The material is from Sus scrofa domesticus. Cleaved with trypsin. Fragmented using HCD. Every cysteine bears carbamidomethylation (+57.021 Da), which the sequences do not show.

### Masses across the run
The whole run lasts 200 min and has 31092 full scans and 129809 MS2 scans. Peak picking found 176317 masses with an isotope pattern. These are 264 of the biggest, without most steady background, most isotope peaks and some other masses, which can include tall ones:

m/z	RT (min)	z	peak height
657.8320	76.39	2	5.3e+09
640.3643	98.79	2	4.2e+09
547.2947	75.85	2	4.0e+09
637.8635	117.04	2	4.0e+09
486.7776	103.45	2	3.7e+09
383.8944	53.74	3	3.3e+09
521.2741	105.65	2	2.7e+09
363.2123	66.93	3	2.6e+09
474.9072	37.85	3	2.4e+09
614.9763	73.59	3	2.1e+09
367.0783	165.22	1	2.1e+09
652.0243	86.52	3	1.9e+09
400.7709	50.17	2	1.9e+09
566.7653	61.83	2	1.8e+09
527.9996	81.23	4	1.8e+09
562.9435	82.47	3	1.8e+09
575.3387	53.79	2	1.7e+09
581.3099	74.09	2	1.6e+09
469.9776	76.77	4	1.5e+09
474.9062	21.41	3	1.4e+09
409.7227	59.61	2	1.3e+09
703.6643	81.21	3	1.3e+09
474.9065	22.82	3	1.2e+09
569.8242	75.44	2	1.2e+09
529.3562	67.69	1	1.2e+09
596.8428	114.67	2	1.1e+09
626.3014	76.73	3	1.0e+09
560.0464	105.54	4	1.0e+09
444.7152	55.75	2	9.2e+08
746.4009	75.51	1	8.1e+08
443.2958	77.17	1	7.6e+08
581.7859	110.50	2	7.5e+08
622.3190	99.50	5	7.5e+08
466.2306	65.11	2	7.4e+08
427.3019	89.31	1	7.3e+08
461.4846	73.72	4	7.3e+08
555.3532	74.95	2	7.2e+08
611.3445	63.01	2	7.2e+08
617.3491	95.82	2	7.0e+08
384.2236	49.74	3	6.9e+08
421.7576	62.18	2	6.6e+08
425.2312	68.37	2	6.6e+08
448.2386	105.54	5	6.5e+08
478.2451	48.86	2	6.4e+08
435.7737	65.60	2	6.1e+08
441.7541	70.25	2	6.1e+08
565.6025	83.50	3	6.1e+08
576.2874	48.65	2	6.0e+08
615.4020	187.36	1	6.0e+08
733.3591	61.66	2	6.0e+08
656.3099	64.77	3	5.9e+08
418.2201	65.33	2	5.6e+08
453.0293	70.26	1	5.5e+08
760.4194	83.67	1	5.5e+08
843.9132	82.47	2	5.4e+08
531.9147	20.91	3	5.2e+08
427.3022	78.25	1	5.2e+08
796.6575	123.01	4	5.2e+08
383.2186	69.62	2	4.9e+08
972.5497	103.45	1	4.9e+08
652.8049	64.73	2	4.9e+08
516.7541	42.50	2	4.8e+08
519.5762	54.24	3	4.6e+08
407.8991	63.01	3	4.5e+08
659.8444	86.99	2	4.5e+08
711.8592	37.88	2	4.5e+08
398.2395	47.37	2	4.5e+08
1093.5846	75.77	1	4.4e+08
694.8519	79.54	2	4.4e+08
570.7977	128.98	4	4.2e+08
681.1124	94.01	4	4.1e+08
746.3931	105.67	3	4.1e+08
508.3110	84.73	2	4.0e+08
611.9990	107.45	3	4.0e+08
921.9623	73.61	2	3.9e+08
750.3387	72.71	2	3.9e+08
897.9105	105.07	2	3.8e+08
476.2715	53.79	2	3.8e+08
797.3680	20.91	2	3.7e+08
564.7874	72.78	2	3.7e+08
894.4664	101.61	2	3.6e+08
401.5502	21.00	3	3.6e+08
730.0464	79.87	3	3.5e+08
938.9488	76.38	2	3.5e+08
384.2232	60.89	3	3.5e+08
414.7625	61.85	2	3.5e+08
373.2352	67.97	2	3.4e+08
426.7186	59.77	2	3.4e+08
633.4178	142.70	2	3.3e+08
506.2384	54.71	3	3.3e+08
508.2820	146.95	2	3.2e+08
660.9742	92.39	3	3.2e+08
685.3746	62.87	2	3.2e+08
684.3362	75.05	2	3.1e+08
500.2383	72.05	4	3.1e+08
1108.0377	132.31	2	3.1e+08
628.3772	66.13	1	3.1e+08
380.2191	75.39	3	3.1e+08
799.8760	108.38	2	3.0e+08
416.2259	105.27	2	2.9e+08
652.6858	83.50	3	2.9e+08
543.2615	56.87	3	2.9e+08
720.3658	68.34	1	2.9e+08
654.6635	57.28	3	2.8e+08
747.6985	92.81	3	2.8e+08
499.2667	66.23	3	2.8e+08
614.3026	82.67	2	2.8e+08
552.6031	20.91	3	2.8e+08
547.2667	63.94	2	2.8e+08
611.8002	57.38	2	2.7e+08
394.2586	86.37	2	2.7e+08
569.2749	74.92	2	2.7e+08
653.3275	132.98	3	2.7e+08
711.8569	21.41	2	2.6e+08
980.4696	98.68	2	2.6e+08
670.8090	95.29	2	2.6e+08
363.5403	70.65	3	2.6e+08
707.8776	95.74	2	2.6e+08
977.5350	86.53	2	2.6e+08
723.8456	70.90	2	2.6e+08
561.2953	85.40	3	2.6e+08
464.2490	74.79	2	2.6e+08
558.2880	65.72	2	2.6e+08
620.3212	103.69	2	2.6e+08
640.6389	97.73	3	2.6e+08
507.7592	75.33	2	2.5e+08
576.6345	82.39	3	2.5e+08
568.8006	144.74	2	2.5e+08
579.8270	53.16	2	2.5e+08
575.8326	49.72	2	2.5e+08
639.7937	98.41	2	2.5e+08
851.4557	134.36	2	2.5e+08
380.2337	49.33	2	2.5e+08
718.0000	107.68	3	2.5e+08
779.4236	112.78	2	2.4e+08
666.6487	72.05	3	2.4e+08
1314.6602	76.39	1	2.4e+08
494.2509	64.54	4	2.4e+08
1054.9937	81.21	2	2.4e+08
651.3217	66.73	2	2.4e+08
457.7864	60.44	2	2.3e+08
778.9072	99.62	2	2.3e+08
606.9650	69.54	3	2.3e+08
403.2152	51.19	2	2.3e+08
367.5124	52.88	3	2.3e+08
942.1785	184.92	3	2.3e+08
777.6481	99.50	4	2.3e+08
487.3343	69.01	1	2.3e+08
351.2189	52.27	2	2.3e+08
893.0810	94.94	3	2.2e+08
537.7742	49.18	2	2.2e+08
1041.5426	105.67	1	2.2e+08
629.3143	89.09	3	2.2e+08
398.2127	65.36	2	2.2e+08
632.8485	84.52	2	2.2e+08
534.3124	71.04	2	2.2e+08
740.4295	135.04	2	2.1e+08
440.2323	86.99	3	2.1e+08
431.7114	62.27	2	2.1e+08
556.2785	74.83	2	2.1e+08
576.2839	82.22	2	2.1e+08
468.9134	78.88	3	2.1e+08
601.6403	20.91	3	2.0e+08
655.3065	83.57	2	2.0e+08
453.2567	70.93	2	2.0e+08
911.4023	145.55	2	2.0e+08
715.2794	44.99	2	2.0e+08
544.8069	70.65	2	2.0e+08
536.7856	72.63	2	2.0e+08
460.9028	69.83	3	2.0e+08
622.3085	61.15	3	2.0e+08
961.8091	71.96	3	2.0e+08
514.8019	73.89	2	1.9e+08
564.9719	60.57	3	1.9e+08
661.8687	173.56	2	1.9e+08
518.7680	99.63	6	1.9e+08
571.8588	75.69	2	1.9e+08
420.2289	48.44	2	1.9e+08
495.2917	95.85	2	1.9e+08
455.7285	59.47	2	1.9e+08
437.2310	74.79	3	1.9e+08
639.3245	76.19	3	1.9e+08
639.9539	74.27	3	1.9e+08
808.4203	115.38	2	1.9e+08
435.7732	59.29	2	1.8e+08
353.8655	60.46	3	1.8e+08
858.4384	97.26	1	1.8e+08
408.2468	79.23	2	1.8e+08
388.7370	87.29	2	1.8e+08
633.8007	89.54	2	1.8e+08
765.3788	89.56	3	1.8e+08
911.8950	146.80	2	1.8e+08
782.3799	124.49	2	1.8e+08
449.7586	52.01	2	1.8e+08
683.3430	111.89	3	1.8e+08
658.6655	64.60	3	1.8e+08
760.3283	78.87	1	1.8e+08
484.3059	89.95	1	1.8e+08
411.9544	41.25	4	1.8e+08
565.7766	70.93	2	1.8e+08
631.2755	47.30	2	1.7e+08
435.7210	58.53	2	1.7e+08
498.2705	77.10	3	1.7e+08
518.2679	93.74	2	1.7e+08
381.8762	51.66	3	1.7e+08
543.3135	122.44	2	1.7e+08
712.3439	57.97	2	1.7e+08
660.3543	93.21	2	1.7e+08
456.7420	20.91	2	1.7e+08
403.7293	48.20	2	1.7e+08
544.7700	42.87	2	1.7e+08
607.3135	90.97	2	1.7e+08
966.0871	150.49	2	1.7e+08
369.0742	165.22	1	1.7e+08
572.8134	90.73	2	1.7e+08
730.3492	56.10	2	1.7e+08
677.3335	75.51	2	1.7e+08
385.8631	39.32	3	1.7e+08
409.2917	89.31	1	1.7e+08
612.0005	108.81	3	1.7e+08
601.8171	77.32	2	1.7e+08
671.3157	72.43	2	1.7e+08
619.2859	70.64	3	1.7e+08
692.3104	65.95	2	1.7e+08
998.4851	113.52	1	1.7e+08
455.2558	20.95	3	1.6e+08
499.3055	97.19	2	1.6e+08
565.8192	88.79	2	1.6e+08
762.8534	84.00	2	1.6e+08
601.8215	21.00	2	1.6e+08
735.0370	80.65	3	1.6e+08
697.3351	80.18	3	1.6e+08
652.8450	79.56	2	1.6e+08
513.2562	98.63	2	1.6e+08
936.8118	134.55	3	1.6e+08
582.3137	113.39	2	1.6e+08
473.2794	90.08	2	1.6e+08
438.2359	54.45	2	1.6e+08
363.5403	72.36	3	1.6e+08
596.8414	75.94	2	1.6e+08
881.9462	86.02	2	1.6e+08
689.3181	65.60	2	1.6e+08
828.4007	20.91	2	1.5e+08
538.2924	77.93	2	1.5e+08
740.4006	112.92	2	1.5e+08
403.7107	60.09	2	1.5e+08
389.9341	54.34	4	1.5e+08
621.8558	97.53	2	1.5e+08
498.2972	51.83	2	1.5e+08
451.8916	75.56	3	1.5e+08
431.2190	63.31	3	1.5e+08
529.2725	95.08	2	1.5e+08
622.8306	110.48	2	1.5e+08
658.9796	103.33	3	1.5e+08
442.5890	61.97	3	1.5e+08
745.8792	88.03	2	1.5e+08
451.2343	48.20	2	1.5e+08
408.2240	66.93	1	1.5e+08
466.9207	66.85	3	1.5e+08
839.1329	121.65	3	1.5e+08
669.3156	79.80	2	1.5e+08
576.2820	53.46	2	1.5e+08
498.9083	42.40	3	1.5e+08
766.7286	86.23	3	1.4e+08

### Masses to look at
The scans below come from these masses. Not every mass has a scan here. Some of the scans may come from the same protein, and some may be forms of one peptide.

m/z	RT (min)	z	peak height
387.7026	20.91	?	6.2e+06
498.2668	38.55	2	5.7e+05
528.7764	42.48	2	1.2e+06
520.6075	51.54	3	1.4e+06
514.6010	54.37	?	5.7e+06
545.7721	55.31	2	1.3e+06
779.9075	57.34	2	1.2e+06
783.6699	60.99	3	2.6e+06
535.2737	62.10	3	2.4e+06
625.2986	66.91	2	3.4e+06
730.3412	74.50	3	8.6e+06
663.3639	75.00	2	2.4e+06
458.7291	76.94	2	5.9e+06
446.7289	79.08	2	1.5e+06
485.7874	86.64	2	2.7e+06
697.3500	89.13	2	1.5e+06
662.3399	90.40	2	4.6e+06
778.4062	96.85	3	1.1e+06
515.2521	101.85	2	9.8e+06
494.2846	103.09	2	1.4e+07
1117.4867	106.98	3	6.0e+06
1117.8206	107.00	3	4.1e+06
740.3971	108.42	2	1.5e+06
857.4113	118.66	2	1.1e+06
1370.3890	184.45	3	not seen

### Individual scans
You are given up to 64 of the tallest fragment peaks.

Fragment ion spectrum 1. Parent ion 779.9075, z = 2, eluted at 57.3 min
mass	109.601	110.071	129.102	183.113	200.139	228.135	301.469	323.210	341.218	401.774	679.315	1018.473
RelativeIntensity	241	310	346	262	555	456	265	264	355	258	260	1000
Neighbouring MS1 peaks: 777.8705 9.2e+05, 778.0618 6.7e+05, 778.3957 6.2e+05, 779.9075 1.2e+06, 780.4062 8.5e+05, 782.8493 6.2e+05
ID: QVLVTPGNAGTASSEK, high
From: Trifunctional purine biosynthetic protein adenosine-3 (A0A480JW12)
Assigned peaks: 679.315 (y7+), 1018.473 (y11+), 228.135 (b2+ +QV), 341.218 (b3+ +L), 129.102 (y1-H2O+), 323.210 (b3-H2O+), 200.139 (a2+)

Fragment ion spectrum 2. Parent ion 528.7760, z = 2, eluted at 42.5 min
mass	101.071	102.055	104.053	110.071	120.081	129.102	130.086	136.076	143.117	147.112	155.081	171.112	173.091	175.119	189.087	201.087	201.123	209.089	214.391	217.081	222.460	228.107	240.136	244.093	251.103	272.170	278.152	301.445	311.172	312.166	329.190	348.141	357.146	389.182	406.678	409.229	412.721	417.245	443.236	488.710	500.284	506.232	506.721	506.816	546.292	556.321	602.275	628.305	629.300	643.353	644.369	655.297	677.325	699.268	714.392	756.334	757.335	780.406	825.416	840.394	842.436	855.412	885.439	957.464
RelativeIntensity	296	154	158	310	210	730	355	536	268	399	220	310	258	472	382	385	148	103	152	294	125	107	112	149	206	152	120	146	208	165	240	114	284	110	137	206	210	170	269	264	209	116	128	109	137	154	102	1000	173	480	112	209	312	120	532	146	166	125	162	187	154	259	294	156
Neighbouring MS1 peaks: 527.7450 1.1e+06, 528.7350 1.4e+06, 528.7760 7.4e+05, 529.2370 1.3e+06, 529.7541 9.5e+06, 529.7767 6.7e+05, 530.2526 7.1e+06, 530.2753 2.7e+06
ID: VDQASINPGR, very high
From: Hexokinase-3 (HK3, A0A0B8RZH6)
Assigned peaks: 175.119 (y1+ +R), 329.190 (y3+ +PG), 443.236 (y4+ +N), 556.321 (y5+ +I), 643.353 (y6+ +S), 714.392 (y7+ +A), 842.436 (y8+ +Q), 957.464 (y9+ +D), 825.416 (b8+), 312.166 (y3-NH3+), 412.721 (y8-H2O++), 101.071 (Imm-Q)

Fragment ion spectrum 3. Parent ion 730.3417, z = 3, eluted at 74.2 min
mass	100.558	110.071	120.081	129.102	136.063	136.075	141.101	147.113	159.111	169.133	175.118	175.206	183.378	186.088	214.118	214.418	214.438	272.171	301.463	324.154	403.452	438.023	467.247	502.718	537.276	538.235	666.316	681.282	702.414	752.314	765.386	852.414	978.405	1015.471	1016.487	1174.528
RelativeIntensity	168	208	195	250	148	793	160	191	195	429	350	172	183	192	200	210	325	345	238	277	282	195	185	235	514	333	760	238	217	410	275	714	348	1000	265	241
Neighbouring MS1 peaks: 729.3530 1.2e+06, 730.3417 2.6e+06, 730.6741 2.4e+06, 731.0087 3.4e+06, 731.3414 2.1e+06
ID: APESTHEPEPVYSVEAAGYR, high
From: Src substrate cortactin (A0A4X1SGX2)
Assigned peaks: 175.118 (y1+ +R), 537.276 (y5+), 666.316 (y6+ +E), 765.386 (y7+ +V), 852.414 (y8+ +S), 1015.471 (y9+ +Y), 752.314 (b7+), 978.405 (b9+ +PE), 538.235 (b10++ +P), 1174.528 (b11+ +V), 141.101 (a2+), 324.154 (int. PEP), 681.282 (int. PESTHE), 110.071 (Imm-H), 136.075 (Imm-Y)

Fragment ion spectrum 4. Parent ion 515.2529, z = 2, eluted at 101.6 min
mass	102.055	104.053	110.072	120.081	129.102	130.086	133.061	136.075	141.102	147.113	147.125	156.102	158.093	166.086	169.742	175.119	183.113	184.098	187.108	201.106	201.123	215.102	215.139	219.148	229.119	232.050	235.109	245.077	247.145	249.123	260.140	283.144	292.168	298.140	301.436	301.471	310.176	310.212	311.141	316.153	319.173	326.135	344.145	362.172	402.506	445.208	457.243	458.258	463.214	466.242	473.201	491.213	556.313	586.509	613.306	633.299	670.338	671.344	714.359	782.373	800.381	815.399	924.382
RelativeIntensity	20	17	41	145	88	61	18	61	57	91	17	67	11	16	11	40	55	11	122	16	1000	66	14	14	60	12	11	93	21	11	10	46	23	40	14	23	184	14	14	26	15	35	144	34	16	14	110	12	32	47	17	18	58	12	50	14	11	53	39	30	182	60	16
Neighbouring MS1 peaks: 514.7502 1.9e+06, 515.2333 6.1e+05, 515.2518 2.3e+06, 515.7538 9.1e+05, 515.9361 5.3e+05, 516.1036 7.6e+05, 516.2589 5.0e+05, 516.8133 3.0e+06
ID: DVTTFFSGR, high
From: ADP-ribosylation factor GTPase-activating protein 1 (A0A8D1QG45)
Assigned peaks: 175.119 (y1+ +R), 319.173 (y3+ +SG), 466.242 (y4+ +F), 613.306 (y5+ +F), 714.359 (y6+ +T), 815.399 (y7+ +T), 215.102 (b2+ +DV), 316.153 (b3+ +T), 158.093 (y1-NH3+), 298.140 (b3-H2O+), 187.108 (a2+), 120.081 (Imm-F)
Looks chimeric with: DIEDVFYK [z=2] - 147.113 (y1+), 229.119 (b2+), 310.176 (y2+), 457.243 (y3+), 556.313 (y4+), 671.344 (y5+), 800.381 (y6+)

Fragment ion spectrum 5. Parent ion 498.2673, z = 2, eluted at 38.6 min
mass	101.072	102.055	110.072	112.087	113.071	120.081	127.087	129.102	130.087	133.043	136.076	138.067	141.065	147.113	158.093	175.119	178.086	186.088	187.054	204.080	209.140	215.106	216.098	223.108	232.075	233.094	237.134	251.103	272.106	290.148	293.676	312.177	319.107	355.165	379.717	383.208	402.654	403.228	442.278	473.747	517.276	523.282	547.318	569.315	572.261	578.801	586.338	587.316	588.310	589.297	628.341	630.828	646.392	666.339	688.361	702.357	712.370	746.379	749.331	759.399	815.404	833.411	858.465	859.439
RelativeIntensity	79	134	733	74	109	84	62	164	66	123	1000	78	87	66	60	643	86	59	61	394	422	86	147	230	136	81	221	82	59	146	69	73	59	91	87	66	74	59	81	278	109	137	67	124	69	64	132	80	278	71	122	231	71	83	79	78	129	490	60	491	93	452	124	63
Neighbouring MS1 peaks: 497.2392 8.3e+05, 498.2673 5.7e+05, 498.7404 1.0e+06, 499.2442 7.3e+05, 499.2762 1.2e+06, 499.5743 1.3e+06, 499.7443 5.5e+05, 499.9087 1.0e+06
ID: HVAVLGEDR, very high
From: Hexokinase-3 (HK3, A0A0B8RZH6)
Assigned peaks: 175.119 (y1+ +R), 290.148 (y2+ +D), 589.297 (y5+ +LGE), 688.361 (y6+ +V), 759.399 (y7+ +A), 858.465 (y8+ +V), 237.134 (b2+ +HV), 158.093 (y1-NH3+), 572.261 (y5-NH3+), 209.140 (a2+), 102.055 (Imm-E), 110.072 (Imm-H), 112.087 (Imm-R-NH3)
Looks chimeric with: YSGTANLDR [z=2] - 251.103 (b2+), 403.228 (y3+), 517.276 (y4+), 588.310 (y5+), 746.379 (y7+), 833.411 (y8+)

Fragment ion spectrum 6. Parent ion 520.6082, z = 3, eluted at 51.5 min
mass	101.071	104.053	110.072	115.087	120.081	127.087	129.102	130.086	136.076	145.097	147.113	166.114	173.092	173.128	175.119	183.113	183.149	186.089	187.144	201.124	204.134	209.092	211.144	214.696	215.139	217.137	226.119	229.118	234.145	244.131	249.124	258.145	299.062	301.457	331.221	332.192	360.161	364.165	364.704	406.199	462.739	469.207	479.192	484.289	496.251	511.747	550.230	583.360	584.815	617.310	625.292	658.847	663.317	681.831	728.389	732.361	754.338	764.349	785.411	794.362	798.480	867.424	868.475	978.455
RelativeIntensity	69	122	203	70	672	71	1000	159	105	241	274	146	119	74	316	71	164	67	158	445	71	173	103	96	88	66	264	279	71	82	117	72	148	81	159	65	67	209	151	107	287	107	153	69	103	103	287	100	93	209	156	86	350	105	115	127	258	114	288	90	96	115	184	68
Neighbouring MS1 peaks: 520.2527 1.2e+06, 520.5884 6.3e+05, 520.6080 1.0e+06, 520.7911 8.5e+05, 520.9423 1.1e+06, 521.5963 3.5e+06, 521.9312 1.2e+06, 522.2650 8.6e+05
ID: DKPLKDVTIADCGK, very high
From: Peptidyl-prolyl cis-trans isomerase (PPIB, A0A286ZW70)
Assigned peaks: 147.113 (y1+ +K), 204.134 (y2+ +G), 364.165 (y3+ +C), 479.192 (y4+ +D), 550.230 (y5+ +A), 663.317 (y6+ +I), 978.455 (y9+ +DVT), 658.847 (y12++ +PLK), 244.131 (b2+ +DK), 129.102 (y1-H2O+), 130.086 (y1-NH3+), 226.119 (b2-H2O+)

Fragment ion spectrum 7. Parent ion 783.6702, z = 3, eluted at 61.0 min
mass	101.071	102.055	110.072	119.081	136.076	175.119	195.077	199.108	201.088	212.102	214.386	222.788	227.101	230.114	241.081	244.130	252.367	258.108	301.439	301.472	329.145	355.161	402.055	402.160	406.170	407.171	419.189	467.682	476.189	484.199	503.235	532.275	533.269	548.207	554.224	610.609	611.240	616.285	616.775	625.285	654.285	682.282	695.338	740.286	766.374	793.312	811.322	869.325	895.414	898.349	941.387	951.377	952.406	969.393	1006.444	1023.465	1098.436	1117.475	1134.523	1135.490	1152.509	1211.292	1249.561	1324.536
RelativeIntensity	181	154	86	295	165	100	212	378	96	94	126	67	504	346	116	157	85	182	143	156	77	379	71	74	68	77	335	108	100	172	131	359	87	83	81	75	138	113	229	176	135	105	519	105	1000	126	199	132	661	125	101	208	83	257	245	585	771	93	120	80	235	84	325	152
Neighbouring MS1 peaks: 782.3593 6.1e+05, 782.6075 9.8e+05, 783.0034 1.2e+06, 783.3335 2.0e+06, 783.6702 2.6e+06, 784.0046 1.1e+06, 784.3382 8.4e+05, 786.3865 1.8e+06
ID: TQEEGHESAEPEQEAYLRED at M+2, very high
From: Diablo IAP-binding mitochondrial protein (A0A8D1YPH8)
Assigned peaks: 419.189 (y3+ +RED), 532.275 (y4+ +L), 695.338 (y5+ +Y), 766.374 (y6+ +A), 895.414 (y7+ +E), 1023.465 (y8+ +Q), 1152.509 (y9+ +E), 1249.561 (y10+ +P), 625.285 (y10++), 230.114 (b2+ +TQ), 682.282 (b6+), 811.322 (b7+ +E), 406.170 (b7++), 898.349 (b8+ +S), 969.393 (b9+ +A), 1098.436 (b10+ +E), 1324.536 (b12+ +PE), 402.160 (y3-NH3+), 1006.444 (y8-NH3+), 503.235 (y8-H2O++), 1134.523 (y9-H2O+), 1135.490 (y9-NH3+), 616.285 (y10-H2O++), 616.775 (y10-NH3++), 212.102 (b2-H2O+), 793.312 (b7-H2O+), 951.377 (b9-H2O+), 476.189 (b9-H2O++), 654.285 (a6+), 199.108 (int. EP-CO), 201.088 (int. AE), 227.101 (int. EP), 258.108 (int. QE), 329.145 (int. QEA), 355.161 (int. PEQ), 101.071 (Imm-Q), 102.055 (Imm-E), 110.072 (Imm-H), 136.076 (Imm-Y)

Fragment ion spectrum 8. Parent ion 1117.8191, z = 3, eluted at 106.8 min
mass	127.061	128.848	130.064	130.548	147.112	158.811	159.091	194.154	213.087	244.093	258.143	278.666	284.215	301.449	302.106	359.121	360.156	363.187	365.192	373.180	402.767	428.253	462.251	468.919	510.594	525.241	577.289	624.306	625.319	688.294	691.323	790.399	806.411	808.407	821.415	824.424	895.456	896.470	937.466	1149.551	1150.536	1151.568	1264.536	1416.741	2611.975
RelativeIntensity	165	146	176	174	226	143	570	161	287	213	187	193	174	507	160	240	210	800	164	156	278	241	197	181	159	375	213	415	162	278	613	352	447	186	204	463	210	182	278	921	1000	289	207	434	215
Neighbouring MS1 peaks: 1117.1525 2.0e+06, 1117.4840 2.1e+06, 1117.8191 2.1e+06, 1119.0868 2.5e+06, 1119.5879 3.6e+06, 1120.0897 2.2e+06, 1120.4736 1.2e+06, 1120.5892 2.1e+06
ID: ASAGHTVSIAQDDGGADDWETDPDFVNDVSEK at M+3, high
From: Src substrate cortactin (A0A4X1SGX2)
Assigned peaks: 147.112 (y1+ +K), 363.187 (y3+ +SE), 462.251 (y4+ +V), 577.289 (y5+ +D), 691.323 (y6+ +N), 790.399 (y7+ +V), 937.466 (y8+ +F), 1149.551 (y10+ +PD), 525.241 (b6+), 624.306 (b7+ +V), 824.424 (b9+ +SI), 895.456 (b10+ +A), 258.143 (y2-H2O+), 806.411 (b9-H2O+), 213.087 (int. DP), 244.093 (int. QD), 359.121 (int. QDD), 360.156 (int. PDF), 688.294 (int. PDFVND), 159.091 (Imm-W)

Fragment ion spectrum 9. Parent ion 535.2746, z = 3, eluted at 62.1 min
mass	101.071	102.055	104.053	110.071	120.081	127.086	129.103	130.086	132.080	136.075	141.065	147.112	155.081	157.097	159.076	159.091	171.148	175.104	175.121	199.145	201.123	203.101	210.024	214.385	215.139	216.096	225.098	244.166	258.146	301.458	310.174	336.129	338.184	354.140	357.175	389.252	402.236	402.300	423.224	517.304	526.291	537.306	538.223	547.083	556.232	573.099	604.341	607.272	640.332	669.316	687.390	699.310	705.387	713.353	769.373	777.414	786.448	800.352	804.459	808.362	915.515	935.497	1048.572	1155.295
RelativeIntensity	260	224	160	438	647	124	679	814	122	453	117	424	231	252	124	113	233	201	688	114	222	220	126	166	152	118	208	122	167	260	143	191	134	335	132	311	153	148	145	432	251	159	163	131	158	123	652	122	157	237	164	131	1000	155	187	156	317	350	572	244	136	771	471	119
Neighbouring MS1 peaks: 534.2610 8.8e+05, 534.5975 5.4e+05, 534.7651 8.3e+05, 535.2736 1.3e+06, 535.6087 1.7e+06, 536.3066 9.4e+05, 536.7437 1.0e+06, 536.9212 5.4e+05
ID: TTESHLMVTSQTLR, very high
From: DCC-interacting protein 13-beta (appl2, B6DZ39)
Assigned peaks: 175.121 (y1+ +R), 389.252 (y3+ +TL), 517.304 (y4+ +Q), 604.341 (y5+ +S), 705.387 (y6+ +T), 804.459 (y7+ +V), 935.497 (y8+ +M), 1048.572 (y9+ +L), 203.101 (b2+ +TT), 556.232 (b5+ +ESH), 669.316 (b6+ +L), 800.352 (b7+ +M), 687.390 (y6-H2O+), 786.448 (y7-H2O+), 538.223 (b5-H2O+), 175.104 (a2+), 201.123 (int. VT), 215.139 (int. TL), 216.096 (int. SQ), 225.098 (int. SH), 336.129 (int. ESH-H2O), 338.184 (int. SHL), 354.140 (int. ESH), 101.071 (Imm-Q), 102.055 (Imm-E), 104.053 (Imm-M), 110.071 (Imm-H)

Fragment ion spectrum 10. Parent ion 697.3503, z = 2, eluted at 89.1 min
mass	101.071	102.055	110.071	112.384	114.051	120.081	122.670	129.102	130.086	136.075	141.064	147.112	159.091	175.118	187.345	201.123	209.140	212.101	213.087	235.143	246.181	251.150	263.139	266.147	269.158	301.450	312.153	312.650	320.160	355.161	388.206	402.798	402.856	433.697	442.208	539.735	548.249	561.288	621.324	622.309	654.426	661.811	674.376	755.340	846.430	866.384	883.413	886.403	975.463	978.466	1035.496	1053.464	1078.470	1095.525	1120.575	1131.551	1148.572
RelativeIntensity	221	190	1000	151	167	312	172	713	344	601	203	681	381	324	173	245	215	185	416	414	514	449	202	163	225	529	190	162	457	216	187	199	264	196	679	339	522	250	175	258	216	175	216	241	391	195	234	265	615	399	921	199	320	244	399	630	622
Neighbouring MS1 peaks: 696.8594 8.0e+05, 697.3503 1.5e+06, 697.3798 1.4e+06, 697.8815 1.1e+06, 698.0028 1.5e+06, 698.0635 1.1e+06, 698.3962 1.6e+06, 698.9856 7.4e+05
ID: VYGVEGDLSEVAR, very high
From: Diphosphomevalonate decarboxylase (MVD, A0A8D1V9D5)
Assigned peaks: 175.118 (y1+ +R), 561.288 (y5+), 674.376 (y6+ +L), 846.430 (y8+ +GD), 975.463 (y9+ +E), 1131.551 (y11+ +GV), 263.139 (b2+ +VY), 320.160 (b3+ +G), 235.143 (a2+), 102.055 (Imm-E), 136.075 (Imm-Y)

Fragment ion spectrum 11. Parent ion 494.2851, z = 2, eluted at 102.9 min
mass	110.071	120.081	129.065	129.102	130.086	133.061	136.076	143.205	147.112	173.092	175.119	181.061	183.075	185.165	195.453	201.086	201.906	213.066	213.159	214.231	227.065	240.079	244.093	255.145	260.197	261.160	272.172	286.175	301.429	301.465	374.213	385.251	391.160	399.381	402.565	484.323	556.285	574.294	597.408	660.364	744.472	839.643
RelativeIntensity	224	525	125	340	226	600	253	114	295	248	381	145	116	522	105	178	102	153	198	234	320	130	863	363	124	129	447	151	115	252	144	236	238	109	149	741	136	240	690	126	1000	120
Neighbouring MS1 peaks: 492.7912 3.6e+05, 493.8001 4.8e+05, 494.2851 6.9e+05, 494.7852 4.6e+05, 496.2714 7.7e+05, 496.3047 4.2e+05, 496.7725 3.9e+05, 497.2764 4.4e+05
ID: DQFLVIPR, very high
From: Lymphatic vessel endothelial hyaluronic acid receptor 1 (LYVE1, A0A8D1WID6)
Assigned peaks: 175.119 (y1+ +R), 272.172 (y2+ +P), 385.251 (y3+ +I), 484.323 (y4+ +V), 597.408 (y5+ +L), 744.472 (y6+ +F), 244.093 (b2+ +DQ), 391.160 (b3+ +F), 255.145 (y2-NH3+), 227.065 (b2-NH3+), 185.165 (int. LV-CO), 213.159 (int. LV), 261.160 (int. FL), 120.081 (Imm-F)

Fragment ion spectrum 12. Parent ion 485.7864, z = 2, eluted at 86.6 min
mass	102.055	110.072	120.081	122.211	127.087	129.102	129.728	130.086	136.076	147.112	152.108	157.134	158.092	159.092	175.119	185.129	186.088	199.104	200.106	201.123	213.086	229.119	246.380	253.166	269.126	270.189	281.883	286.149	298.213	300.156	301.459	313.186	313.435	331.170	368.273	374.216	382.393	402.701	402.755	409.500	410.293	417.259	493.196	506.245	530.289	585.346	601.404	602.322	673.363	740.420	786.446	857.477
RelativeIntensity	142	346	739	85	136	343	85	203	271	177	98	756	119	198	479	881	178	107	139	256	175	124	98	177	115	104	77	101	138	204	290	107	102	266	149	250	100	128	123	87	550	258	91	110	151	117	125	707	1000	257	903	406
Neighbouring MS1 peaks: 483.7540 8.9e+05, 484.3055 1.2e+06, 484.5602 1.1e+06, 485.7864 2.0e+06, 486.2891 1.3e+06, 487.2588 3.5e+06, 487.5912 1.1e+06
ID: LALADLAQR, very high
From: Hexokinase-3 (HK3, A0A0B8RZH6)
Assigned peaks: 175.119 (y1+ +R), 374.216 (y3+ +AQ), 602.322 (y5+ +DL), 673.363 (y6+ +A), 786.446 (y7+ +L), 857.477 (y8+ +A), 185.129 (b2+ +LA), 298.213 (b3+ +L), 158.092 (y1-NH3+), 286.149 (y2-NH3+), 157.134 (a2+), 201.123 (int. DL-CO), 229.119 (int. DL), 300.156 (int. LAD), 313.186 (int. LAQ)

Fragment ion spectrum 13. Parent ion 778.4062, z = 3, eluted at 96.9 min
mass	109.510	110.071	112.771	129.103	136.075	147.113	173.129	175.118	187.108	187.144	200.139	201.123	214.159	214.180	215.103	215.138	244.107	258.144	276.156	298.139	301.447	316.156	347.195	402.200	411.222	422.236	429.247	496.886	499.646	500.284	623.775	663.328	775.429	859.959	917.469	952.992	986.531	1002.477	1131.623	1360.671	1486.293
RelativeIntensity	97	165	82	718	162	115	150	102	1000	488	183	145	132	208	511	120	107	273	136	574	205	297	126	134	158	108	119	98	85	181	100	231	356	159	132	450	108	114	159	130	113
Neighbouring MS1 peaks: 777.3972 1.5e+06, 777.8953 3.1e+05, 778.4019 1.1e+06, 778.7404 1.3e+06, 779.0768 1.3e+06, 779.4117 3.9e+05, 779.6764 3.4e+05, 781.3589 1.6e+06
ID: DVTIADCGKIEVEKPFAIAKE, high
From: Peptidyl-prolyl cis-trans isomerase (PPIB, A0A286ZW70)
Assigned peaks: 276.156 (y2+ +KE), 347.195 (y3+ +A), 775.429 (y7+), 1131.623 (y10+ +VEK), 859.959 (y15++), 917.469 (y16++ +D), 952.992 (y17++ +A), 215.103 (b2+ +DV), 316.156 (b3+ +T), 258.144 (y2-H2O+), 298.139 (b3-H2O+), 411.222 (b4-H2O+), 187.108 (a2+), 173.129 (int. VT-CO), 187.144 (int. TI-CO), 200.139 (int. AK), 201.123 (int. VT), 215.138 (int. TI), 429.247 (int. PFAI), 500.284 (int. PFAIA)

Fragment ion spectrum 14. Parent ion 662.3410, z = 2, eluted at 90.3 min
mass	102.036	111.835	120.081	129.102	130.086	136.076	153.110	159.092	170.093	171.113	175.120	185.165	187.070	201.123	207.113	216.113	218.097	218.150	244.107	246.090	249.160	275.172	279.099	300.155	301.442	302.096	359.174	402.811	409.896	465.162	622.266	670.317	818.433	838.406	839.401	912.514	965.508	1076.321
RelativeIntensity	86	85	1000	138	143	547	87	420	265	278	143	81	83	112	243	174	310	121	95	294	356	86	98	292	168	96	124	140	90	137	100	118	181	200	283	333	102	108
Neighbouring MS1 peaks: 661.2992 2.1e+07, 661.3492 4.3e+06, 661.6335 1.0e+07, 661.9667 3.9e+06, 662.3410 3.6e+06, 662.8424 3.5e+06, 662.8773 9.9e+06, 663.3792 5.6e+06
ID: NMLFSGTNIAAGK, moderate
From: Sarcoplasmic/endoplasmic reticulum calcium ATPase 2 (ATP2A2, P11607), if the peptide is right
Assigned peaks: 275.172 (y3+ +AGK), 818.433 (y9+), 965.508 (y10+ +F), 246.090 (b2+ +NM), 359.174 (b3+ +L), 129.102 (y1-H2O+), 130.086 (y1-NH3+), 218.097 (a2+), 120.081 (Imm-F)

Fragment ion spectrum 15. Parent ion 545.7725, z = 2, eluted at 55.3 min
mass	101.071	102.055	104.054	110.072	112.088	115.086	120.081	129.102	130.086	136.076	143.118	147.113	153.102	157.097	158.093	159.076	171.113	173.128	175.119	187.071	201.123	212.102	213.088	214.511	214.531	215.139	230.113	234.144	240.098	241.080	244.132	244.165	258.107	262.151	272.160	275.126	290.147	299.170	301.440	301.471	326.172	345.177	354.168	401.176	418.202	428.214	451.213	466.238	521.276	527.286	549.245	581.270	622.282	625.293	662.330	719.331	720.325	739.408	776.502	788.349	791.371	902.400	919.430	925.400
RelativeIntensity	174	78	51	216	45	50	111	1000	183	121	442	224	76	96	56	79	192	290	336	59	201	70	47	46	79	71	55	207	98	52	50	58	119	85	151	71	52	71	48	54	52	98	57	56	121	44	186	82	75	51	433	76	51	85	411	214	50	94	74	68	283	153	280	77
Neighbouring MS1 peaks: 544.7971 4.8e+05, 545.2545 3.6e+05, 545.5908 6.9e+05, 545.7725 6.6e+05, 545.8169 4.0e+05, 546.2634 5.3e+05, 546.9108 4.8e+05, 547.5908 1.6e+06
ID: AVQEIMQDR at M+1, very high
From: Trifunctional purine biosynthetic protein adenosine-3 (A0A480JW12)
Assigned peaks: 175.119 (y1+ +R), 290.147 (y2+ +D), 418.202 (y3+ +Q), 549.245 (y4+ +M), 275.126 (y4++), 662.330 (y5+ +I), 791.371 (y6+ +E), 919.430 (y7+ +Q), 171.113 (b2+ +AV), 299.170 (b3+ +Q), 428.214 (b4+ +E), 158.093 (y1-NH3+), 401.176 (y3-NH3+), 902.400 (y7-NH3+), 451.213 (y7-H2O++), 153.102 (b2-H2O+), 143.118 (a2+), 101.071 (Imm-Q), 102.055 (Imm-E), 104.054 (Imm-M), 112.088 (Imm-R-NH3)

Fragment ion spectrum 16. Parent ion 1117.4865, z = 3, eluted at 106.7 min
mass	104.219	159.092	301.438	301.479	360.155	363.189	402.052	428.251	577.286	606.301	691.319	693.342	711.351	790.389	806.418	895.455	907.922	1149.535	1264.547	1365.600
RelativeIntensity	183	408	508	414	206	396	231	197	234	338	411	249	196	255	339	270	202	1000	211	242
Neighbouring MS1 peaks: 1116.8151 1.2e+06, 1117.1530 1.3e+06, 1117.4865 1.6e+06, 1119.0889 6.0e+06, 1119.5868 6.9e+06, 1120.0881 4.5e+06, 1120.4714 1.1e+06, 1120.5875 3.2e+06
ID: ASAGHTVSIAQDDGGADDWETDPDFVNDVSEK at M+2, high
From: Src substrate cortactin (A0A4X1SGX2)
Assigned peaks: 363.189 (y3+ +SEK), 577.286 (y5+ +DV), 691.319 (y6+ +N), 790.389 (y7+ +V), 1149.535 (y10+ +PDF), 1264.547 (y11+ +D), 1365.600 (y12+ +T), 711.351 (b8+), 895.455 (b10+ +IA), 606.301 (b7-H2O+), 693.342 (b8-H2O+), 806.418 (b9-H2O+), 360.155 (int. PDF), 159.092 (Imm-W)

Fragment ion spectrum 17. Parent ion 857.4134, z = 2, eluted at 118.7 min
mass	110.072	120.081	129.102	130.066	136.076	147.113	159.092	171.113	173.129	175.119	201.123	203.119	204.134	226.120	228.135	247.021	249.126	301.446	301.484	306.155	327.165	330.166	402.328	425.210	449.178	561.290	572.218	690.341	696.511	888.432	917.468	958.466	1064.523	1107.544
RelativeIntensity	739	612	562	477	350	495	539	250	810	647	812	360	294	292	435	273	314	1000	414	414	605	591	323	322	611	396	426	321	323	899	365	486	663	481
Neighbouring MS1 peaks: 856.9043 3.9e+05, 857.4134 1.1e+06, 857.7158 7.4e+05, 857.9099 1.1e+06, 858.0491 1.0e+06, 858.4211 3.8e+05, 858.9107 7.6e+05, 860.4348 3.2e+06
ID: SLEFTFTPTEEDIGK, very high
From: Vascular cell adhesion molecule 1 (VCAM1, A0A8D0YQ76)
Assigned peaks: 147.113 (y1+ +K), 204.134 (y2+ +G), 561.290 (y5+ +EDI), 888.432 (y8+ +PTE), 201.123 (b2+ +SL), 330.166 (b3+ +E), 129.102 (y1-H2O+), 173.129 (a2+), 572.218 (int. PTEED), 120.081 (Imm-F)

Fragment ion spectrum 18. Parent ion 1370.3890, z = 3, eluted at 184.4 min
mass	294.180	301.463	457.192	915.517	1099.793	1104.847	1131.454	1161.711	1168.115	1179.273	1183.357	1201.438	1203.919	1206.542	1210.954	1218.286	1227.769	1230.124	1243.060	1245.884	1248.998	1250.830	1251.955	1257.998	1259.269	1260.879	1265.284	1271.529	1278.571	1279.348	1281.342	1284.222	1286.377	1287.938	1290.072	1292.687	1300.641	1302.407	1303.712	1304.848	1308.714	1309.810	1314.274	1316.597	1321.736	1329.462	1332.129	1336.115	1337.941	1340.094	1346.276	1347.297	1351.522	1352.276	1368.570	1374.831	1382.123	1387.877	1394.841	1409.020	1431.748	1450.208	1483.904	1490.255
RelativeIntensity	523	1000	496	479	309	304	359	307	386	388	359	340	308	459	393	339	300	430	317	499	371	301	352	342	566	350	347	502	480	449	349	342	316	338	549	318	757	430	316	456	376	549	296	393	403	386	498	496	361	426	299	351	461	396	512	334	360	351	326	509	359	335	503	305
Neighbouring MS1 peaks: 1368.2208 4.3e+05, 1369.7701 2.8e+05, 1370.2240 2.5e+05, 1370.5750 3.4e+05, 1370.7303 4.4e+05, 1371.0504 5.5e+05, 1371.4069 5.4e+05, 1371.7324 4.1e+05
ID: not identified

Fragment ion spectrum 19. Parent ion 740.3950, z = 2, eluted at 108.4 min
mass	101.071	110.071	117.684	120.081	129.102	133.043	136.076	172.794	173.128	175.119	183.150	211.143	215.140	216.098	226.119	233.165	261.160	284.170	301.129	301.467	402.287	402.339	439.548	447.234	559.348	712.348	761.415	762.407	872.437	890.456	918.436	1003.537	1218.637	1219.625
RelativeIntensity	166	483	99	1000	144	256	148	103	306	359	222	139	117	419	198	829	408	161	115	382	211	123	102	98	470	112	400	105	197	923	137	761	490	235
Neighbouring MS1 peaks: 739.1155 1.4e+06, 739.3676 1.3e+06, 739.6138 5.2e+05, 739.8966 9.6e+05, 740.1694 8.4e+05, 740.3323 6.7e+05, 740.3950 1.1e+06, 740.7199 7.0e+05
ID: FLSQIESDSLALR at M+1, very high
From: Hexokinase-3 (HK3, A0A0B8RZH6)
Assigned peaks: 175.119 (y1+ +R), 761.415 (y7+), 890.456 (y8+ +E), 1003.537 (y9+ +I), 1218.637 (y11+ +SQ), 261.160 (b2+ +FL), 233.165 (a2+), 216.098 (int. SQ), 101.071 (Imm-Q), 120.081 (Imm-F)

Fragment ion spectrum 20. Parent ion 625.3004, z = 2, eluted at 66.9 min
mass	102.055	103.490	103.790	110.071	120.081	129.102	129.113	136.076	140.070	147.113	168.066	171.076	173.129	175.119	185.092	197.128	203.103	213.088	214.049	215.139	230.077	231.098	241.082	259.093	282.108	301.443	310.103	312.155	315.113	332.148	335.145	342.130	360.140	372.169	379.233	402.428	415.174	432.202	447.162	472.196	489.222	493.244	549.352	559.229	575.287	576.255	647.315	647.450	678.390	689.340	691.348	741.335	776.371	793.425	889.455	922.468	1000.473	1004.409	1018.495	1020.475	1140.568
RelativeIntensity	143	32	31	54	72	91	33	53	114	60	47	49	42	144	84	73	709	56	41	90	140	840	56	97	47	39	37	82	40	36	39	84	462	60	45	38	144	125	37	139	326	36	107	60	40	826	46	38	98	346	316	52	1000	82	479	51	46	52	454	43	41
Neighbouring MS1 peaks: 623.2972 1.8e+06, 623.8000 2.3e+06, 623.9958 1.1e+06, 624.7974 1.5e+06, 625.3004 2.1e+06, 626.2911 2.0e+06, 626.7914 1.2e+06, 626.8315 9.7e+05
ID: TEELSISGPCR at M+1, very high
From: Lymphatic vessel endothelial hyaluronic acid receptor 1 (LYVE1, A0A8D1WID6)
Assigned peaks: 175.119 (y1+ +R), 432.202 (y3+ +PC), 489.222 (y4+ +G), 576.255 (y5+ +S), 689.340 (y6+ +I), 776.371 (y7+ +S), 889.455 (y8+ +L), 1018.495 (y9+ +E), 231.098 (b2+ +TE), 360.140 (b3+ +E), 415.174 (y3-NH3+), 472.196 (y4-NH3+), 559.229 (y5-NH3+), 213.088 (b2-H2O+), 342.130 (b3-H2O+), 203.103 (a2+), 332.148 (a3+), 241.082 (int. EE-H2O), 259.093 (int. EE), 315.113 (int. GPC), 102.055 (Imm-E), 129.113 (Imm-R)

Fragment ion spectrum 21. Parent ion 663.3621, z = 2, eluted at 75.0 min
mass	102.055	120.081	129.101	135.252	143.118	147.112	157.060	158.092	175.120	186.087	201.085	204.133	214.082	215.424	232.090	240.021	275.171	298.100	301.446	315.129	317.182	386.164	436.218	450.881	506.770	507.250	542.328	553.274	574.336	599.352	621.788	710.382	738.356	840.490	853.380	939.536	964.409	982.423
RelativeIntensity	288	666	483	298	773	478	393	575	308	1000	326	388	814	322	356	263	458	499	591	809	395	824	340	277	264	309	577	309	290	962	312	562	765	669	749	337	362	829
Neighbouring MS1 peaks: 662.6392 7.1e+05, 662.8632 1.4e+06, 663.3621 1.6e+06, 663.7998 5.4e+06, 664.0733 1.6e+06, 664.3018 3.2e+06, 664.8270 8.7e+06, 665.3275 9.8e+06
ID: NAEAVLQGPGLAGK at M+1, very high
From: Protein flightless-1 homolog (A0A480KGS6)
Assigned peaks: 147.112 (y1+ +K), 204.133 (y2+ +G), 275.171 (y3+ +A), 542.328 (y6+ +PGL), 599.352 (y7+ +G), 840.490 (y9+ +LQ), 186.087 (b2+ +NA), 315.129 (b3+ +E), 386.164 (b4+ +A), 129.101 (y1-H2O+), 710.382 (y8-NH3+), 298.100 (b3-NH3+), 158.092 (a2+), 201.085 (int. AE), 102.055 (Imm-E)

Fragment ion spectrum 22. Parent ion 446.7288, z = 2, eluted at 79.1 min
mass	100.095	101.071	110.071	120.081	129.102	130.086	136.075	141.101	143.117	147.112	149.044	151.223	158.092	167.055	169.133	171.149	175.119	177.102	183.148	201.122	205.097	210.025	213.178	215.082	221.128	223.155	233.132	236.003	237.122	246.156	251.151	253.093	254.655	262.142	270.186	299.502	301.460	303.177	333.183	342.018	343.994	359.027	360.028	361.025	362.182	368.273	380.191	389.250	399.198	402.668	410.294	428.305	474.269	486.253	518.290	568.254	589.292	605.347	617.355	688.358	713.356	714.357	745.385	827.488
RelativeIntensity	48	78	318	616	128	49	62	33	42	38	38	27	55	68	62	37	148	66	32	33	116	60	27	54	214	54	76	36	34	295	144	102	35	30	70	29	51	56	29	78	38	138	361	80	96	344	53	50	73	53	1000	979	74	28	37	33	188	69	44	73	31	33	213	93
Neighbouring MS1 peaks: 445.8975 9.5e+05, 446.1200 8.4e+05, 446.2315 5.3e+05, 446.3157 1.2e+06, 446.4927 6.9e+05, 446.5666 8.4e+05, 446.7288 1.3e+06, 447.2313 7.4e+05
ID: FGVDLDAR, very high
From: Trifunctional purine biosynthetic protein adenosine-3 (A0A480JW12)
Assigned peaks: 175.119 (y1+ +R), 246.156 (y2+ +A), 474.269 (y4+ +LD), 589.292 (y5+ +D), 688.358 (y6+ +V), 745.385 (y7+ +G), 205.097 (b2+ +FG), 158.092 (y1-NH3+), 177.102 (a2+), 120.081 (Imm-F)

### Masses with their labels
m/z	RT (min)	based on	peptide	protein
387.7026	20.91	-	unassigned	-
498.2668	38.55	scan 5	HVAVLGEDR	HK3
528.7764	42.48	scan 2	VDQASINPGR	HK3
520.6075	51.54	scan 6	DKPLKDVTIADCGK	PPIB
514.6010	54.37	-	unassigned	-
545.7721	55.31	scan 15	AVQEIMQDR at M+1	Trifunctional purine biosynthetic protein adenosine-3 (A0A480JW12)
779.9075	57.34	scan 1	QVLVTPGNAGTASSEK	Trifunctional purine biosynthetic protein adenosine-3 (A0A480JW12)
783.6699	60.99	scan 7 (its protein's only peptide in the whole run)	TQEEGHESAEPEQEAYLRED at M+2	Diablo IAP-binding mitochondrial protein (A0A8D1YPH8) (rests on one peptide)
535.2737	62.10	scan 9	TTESHLMVTSQTLR	appl2
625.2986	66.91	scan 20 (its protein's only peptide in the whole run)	TEELSISGPCR at M+1	LYVE1 (rests on one peptide)
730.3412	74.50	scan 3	APESTHEPEPVYSVEAAGYR	Src substrate cortactin (A0A4X1SGX2)
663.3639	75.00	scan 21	NAEAVLQGPGLAGK at M+1	Protein flightless-1 homolog (A0A480KGS6)
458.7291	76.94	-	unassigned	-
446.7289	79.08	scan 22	FGVDLDAR	Trifunctional purine biosynthetic protein adenosine-3 (A0A480JW12)
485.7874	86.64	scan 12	LALADLAQR	HK3
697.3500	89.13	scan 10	VYGVEGDLSEVAR	MVD
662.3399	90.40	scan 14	NMLFSGTNIAAGK (uncertain)	ATP2A2, if the peptide is right
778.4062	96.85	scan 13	DVTIADCGKIEVEKPFAIAKE	PPIB
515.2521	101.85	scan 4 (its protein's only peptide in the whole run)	DVTTFFSGR	ADP-ribosylation factor GTPase-activating protein 1 (A0A8D1QG45) (rests on one peptide)
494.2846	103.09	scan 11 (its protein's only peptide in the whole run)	DQFLVIPR	LYVE1 (rests on one peptide)
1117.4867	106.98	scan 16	ASAGHTVSIAQDDGGADDWETDPDFVNDVSEK at M+2	Src substrate cortactin (A0A4X1SGX2)
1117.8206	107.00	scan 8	ASAGHTVSIAQDDGGADDWETDPDFVNDVSEK at M+3	Src substrate cortactin (A0A4X1SGX2)
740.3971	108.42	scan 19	FLSQIESDSLALR at M+1	HK3
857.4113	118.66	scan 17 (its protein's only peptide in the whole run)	SLEFTFTPTEEDIGK	VCAM1 (rests on one peptide)
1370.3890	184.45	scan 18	unassigned	-

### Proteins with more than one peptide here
- Scans 1, 15 and 22: 3 peptides of Trifunctional purine biosynthetic protein adenosine-3 (A0A480JW12). These scans cover residues 29-44, 170-178 and 698-705 of its 1010 residues.
- Scans 2, 5, 12 and 19: 4 peptides of Hexokinase-3 (HK3, A0A0B8RZH6). These scans cover residues 257-265, 321-329, 733-742 and 790-802 of its 921 residues.
- Scans 3, 8 and 16: 2 peptides of Src substrate cortactin (A0A4X1SGX2). These scans cover residues 40-71 and 470-489 of its 578 residues.
- Scans 6 and 13: 2 peptides of Peptidyl-prolyl cis-trans isomerase (PPIB, A0A286ZW70). These scans cover residues 191-216 of its 216 residues.
- Scans 11 and 20: 2 peptides of Lymphatic vessel endothelial hyaluronic acid receptor 1 (LYVE1, A0A8D1WID6). These scans cover residues 28-38 and 93-100 of its 326 residues.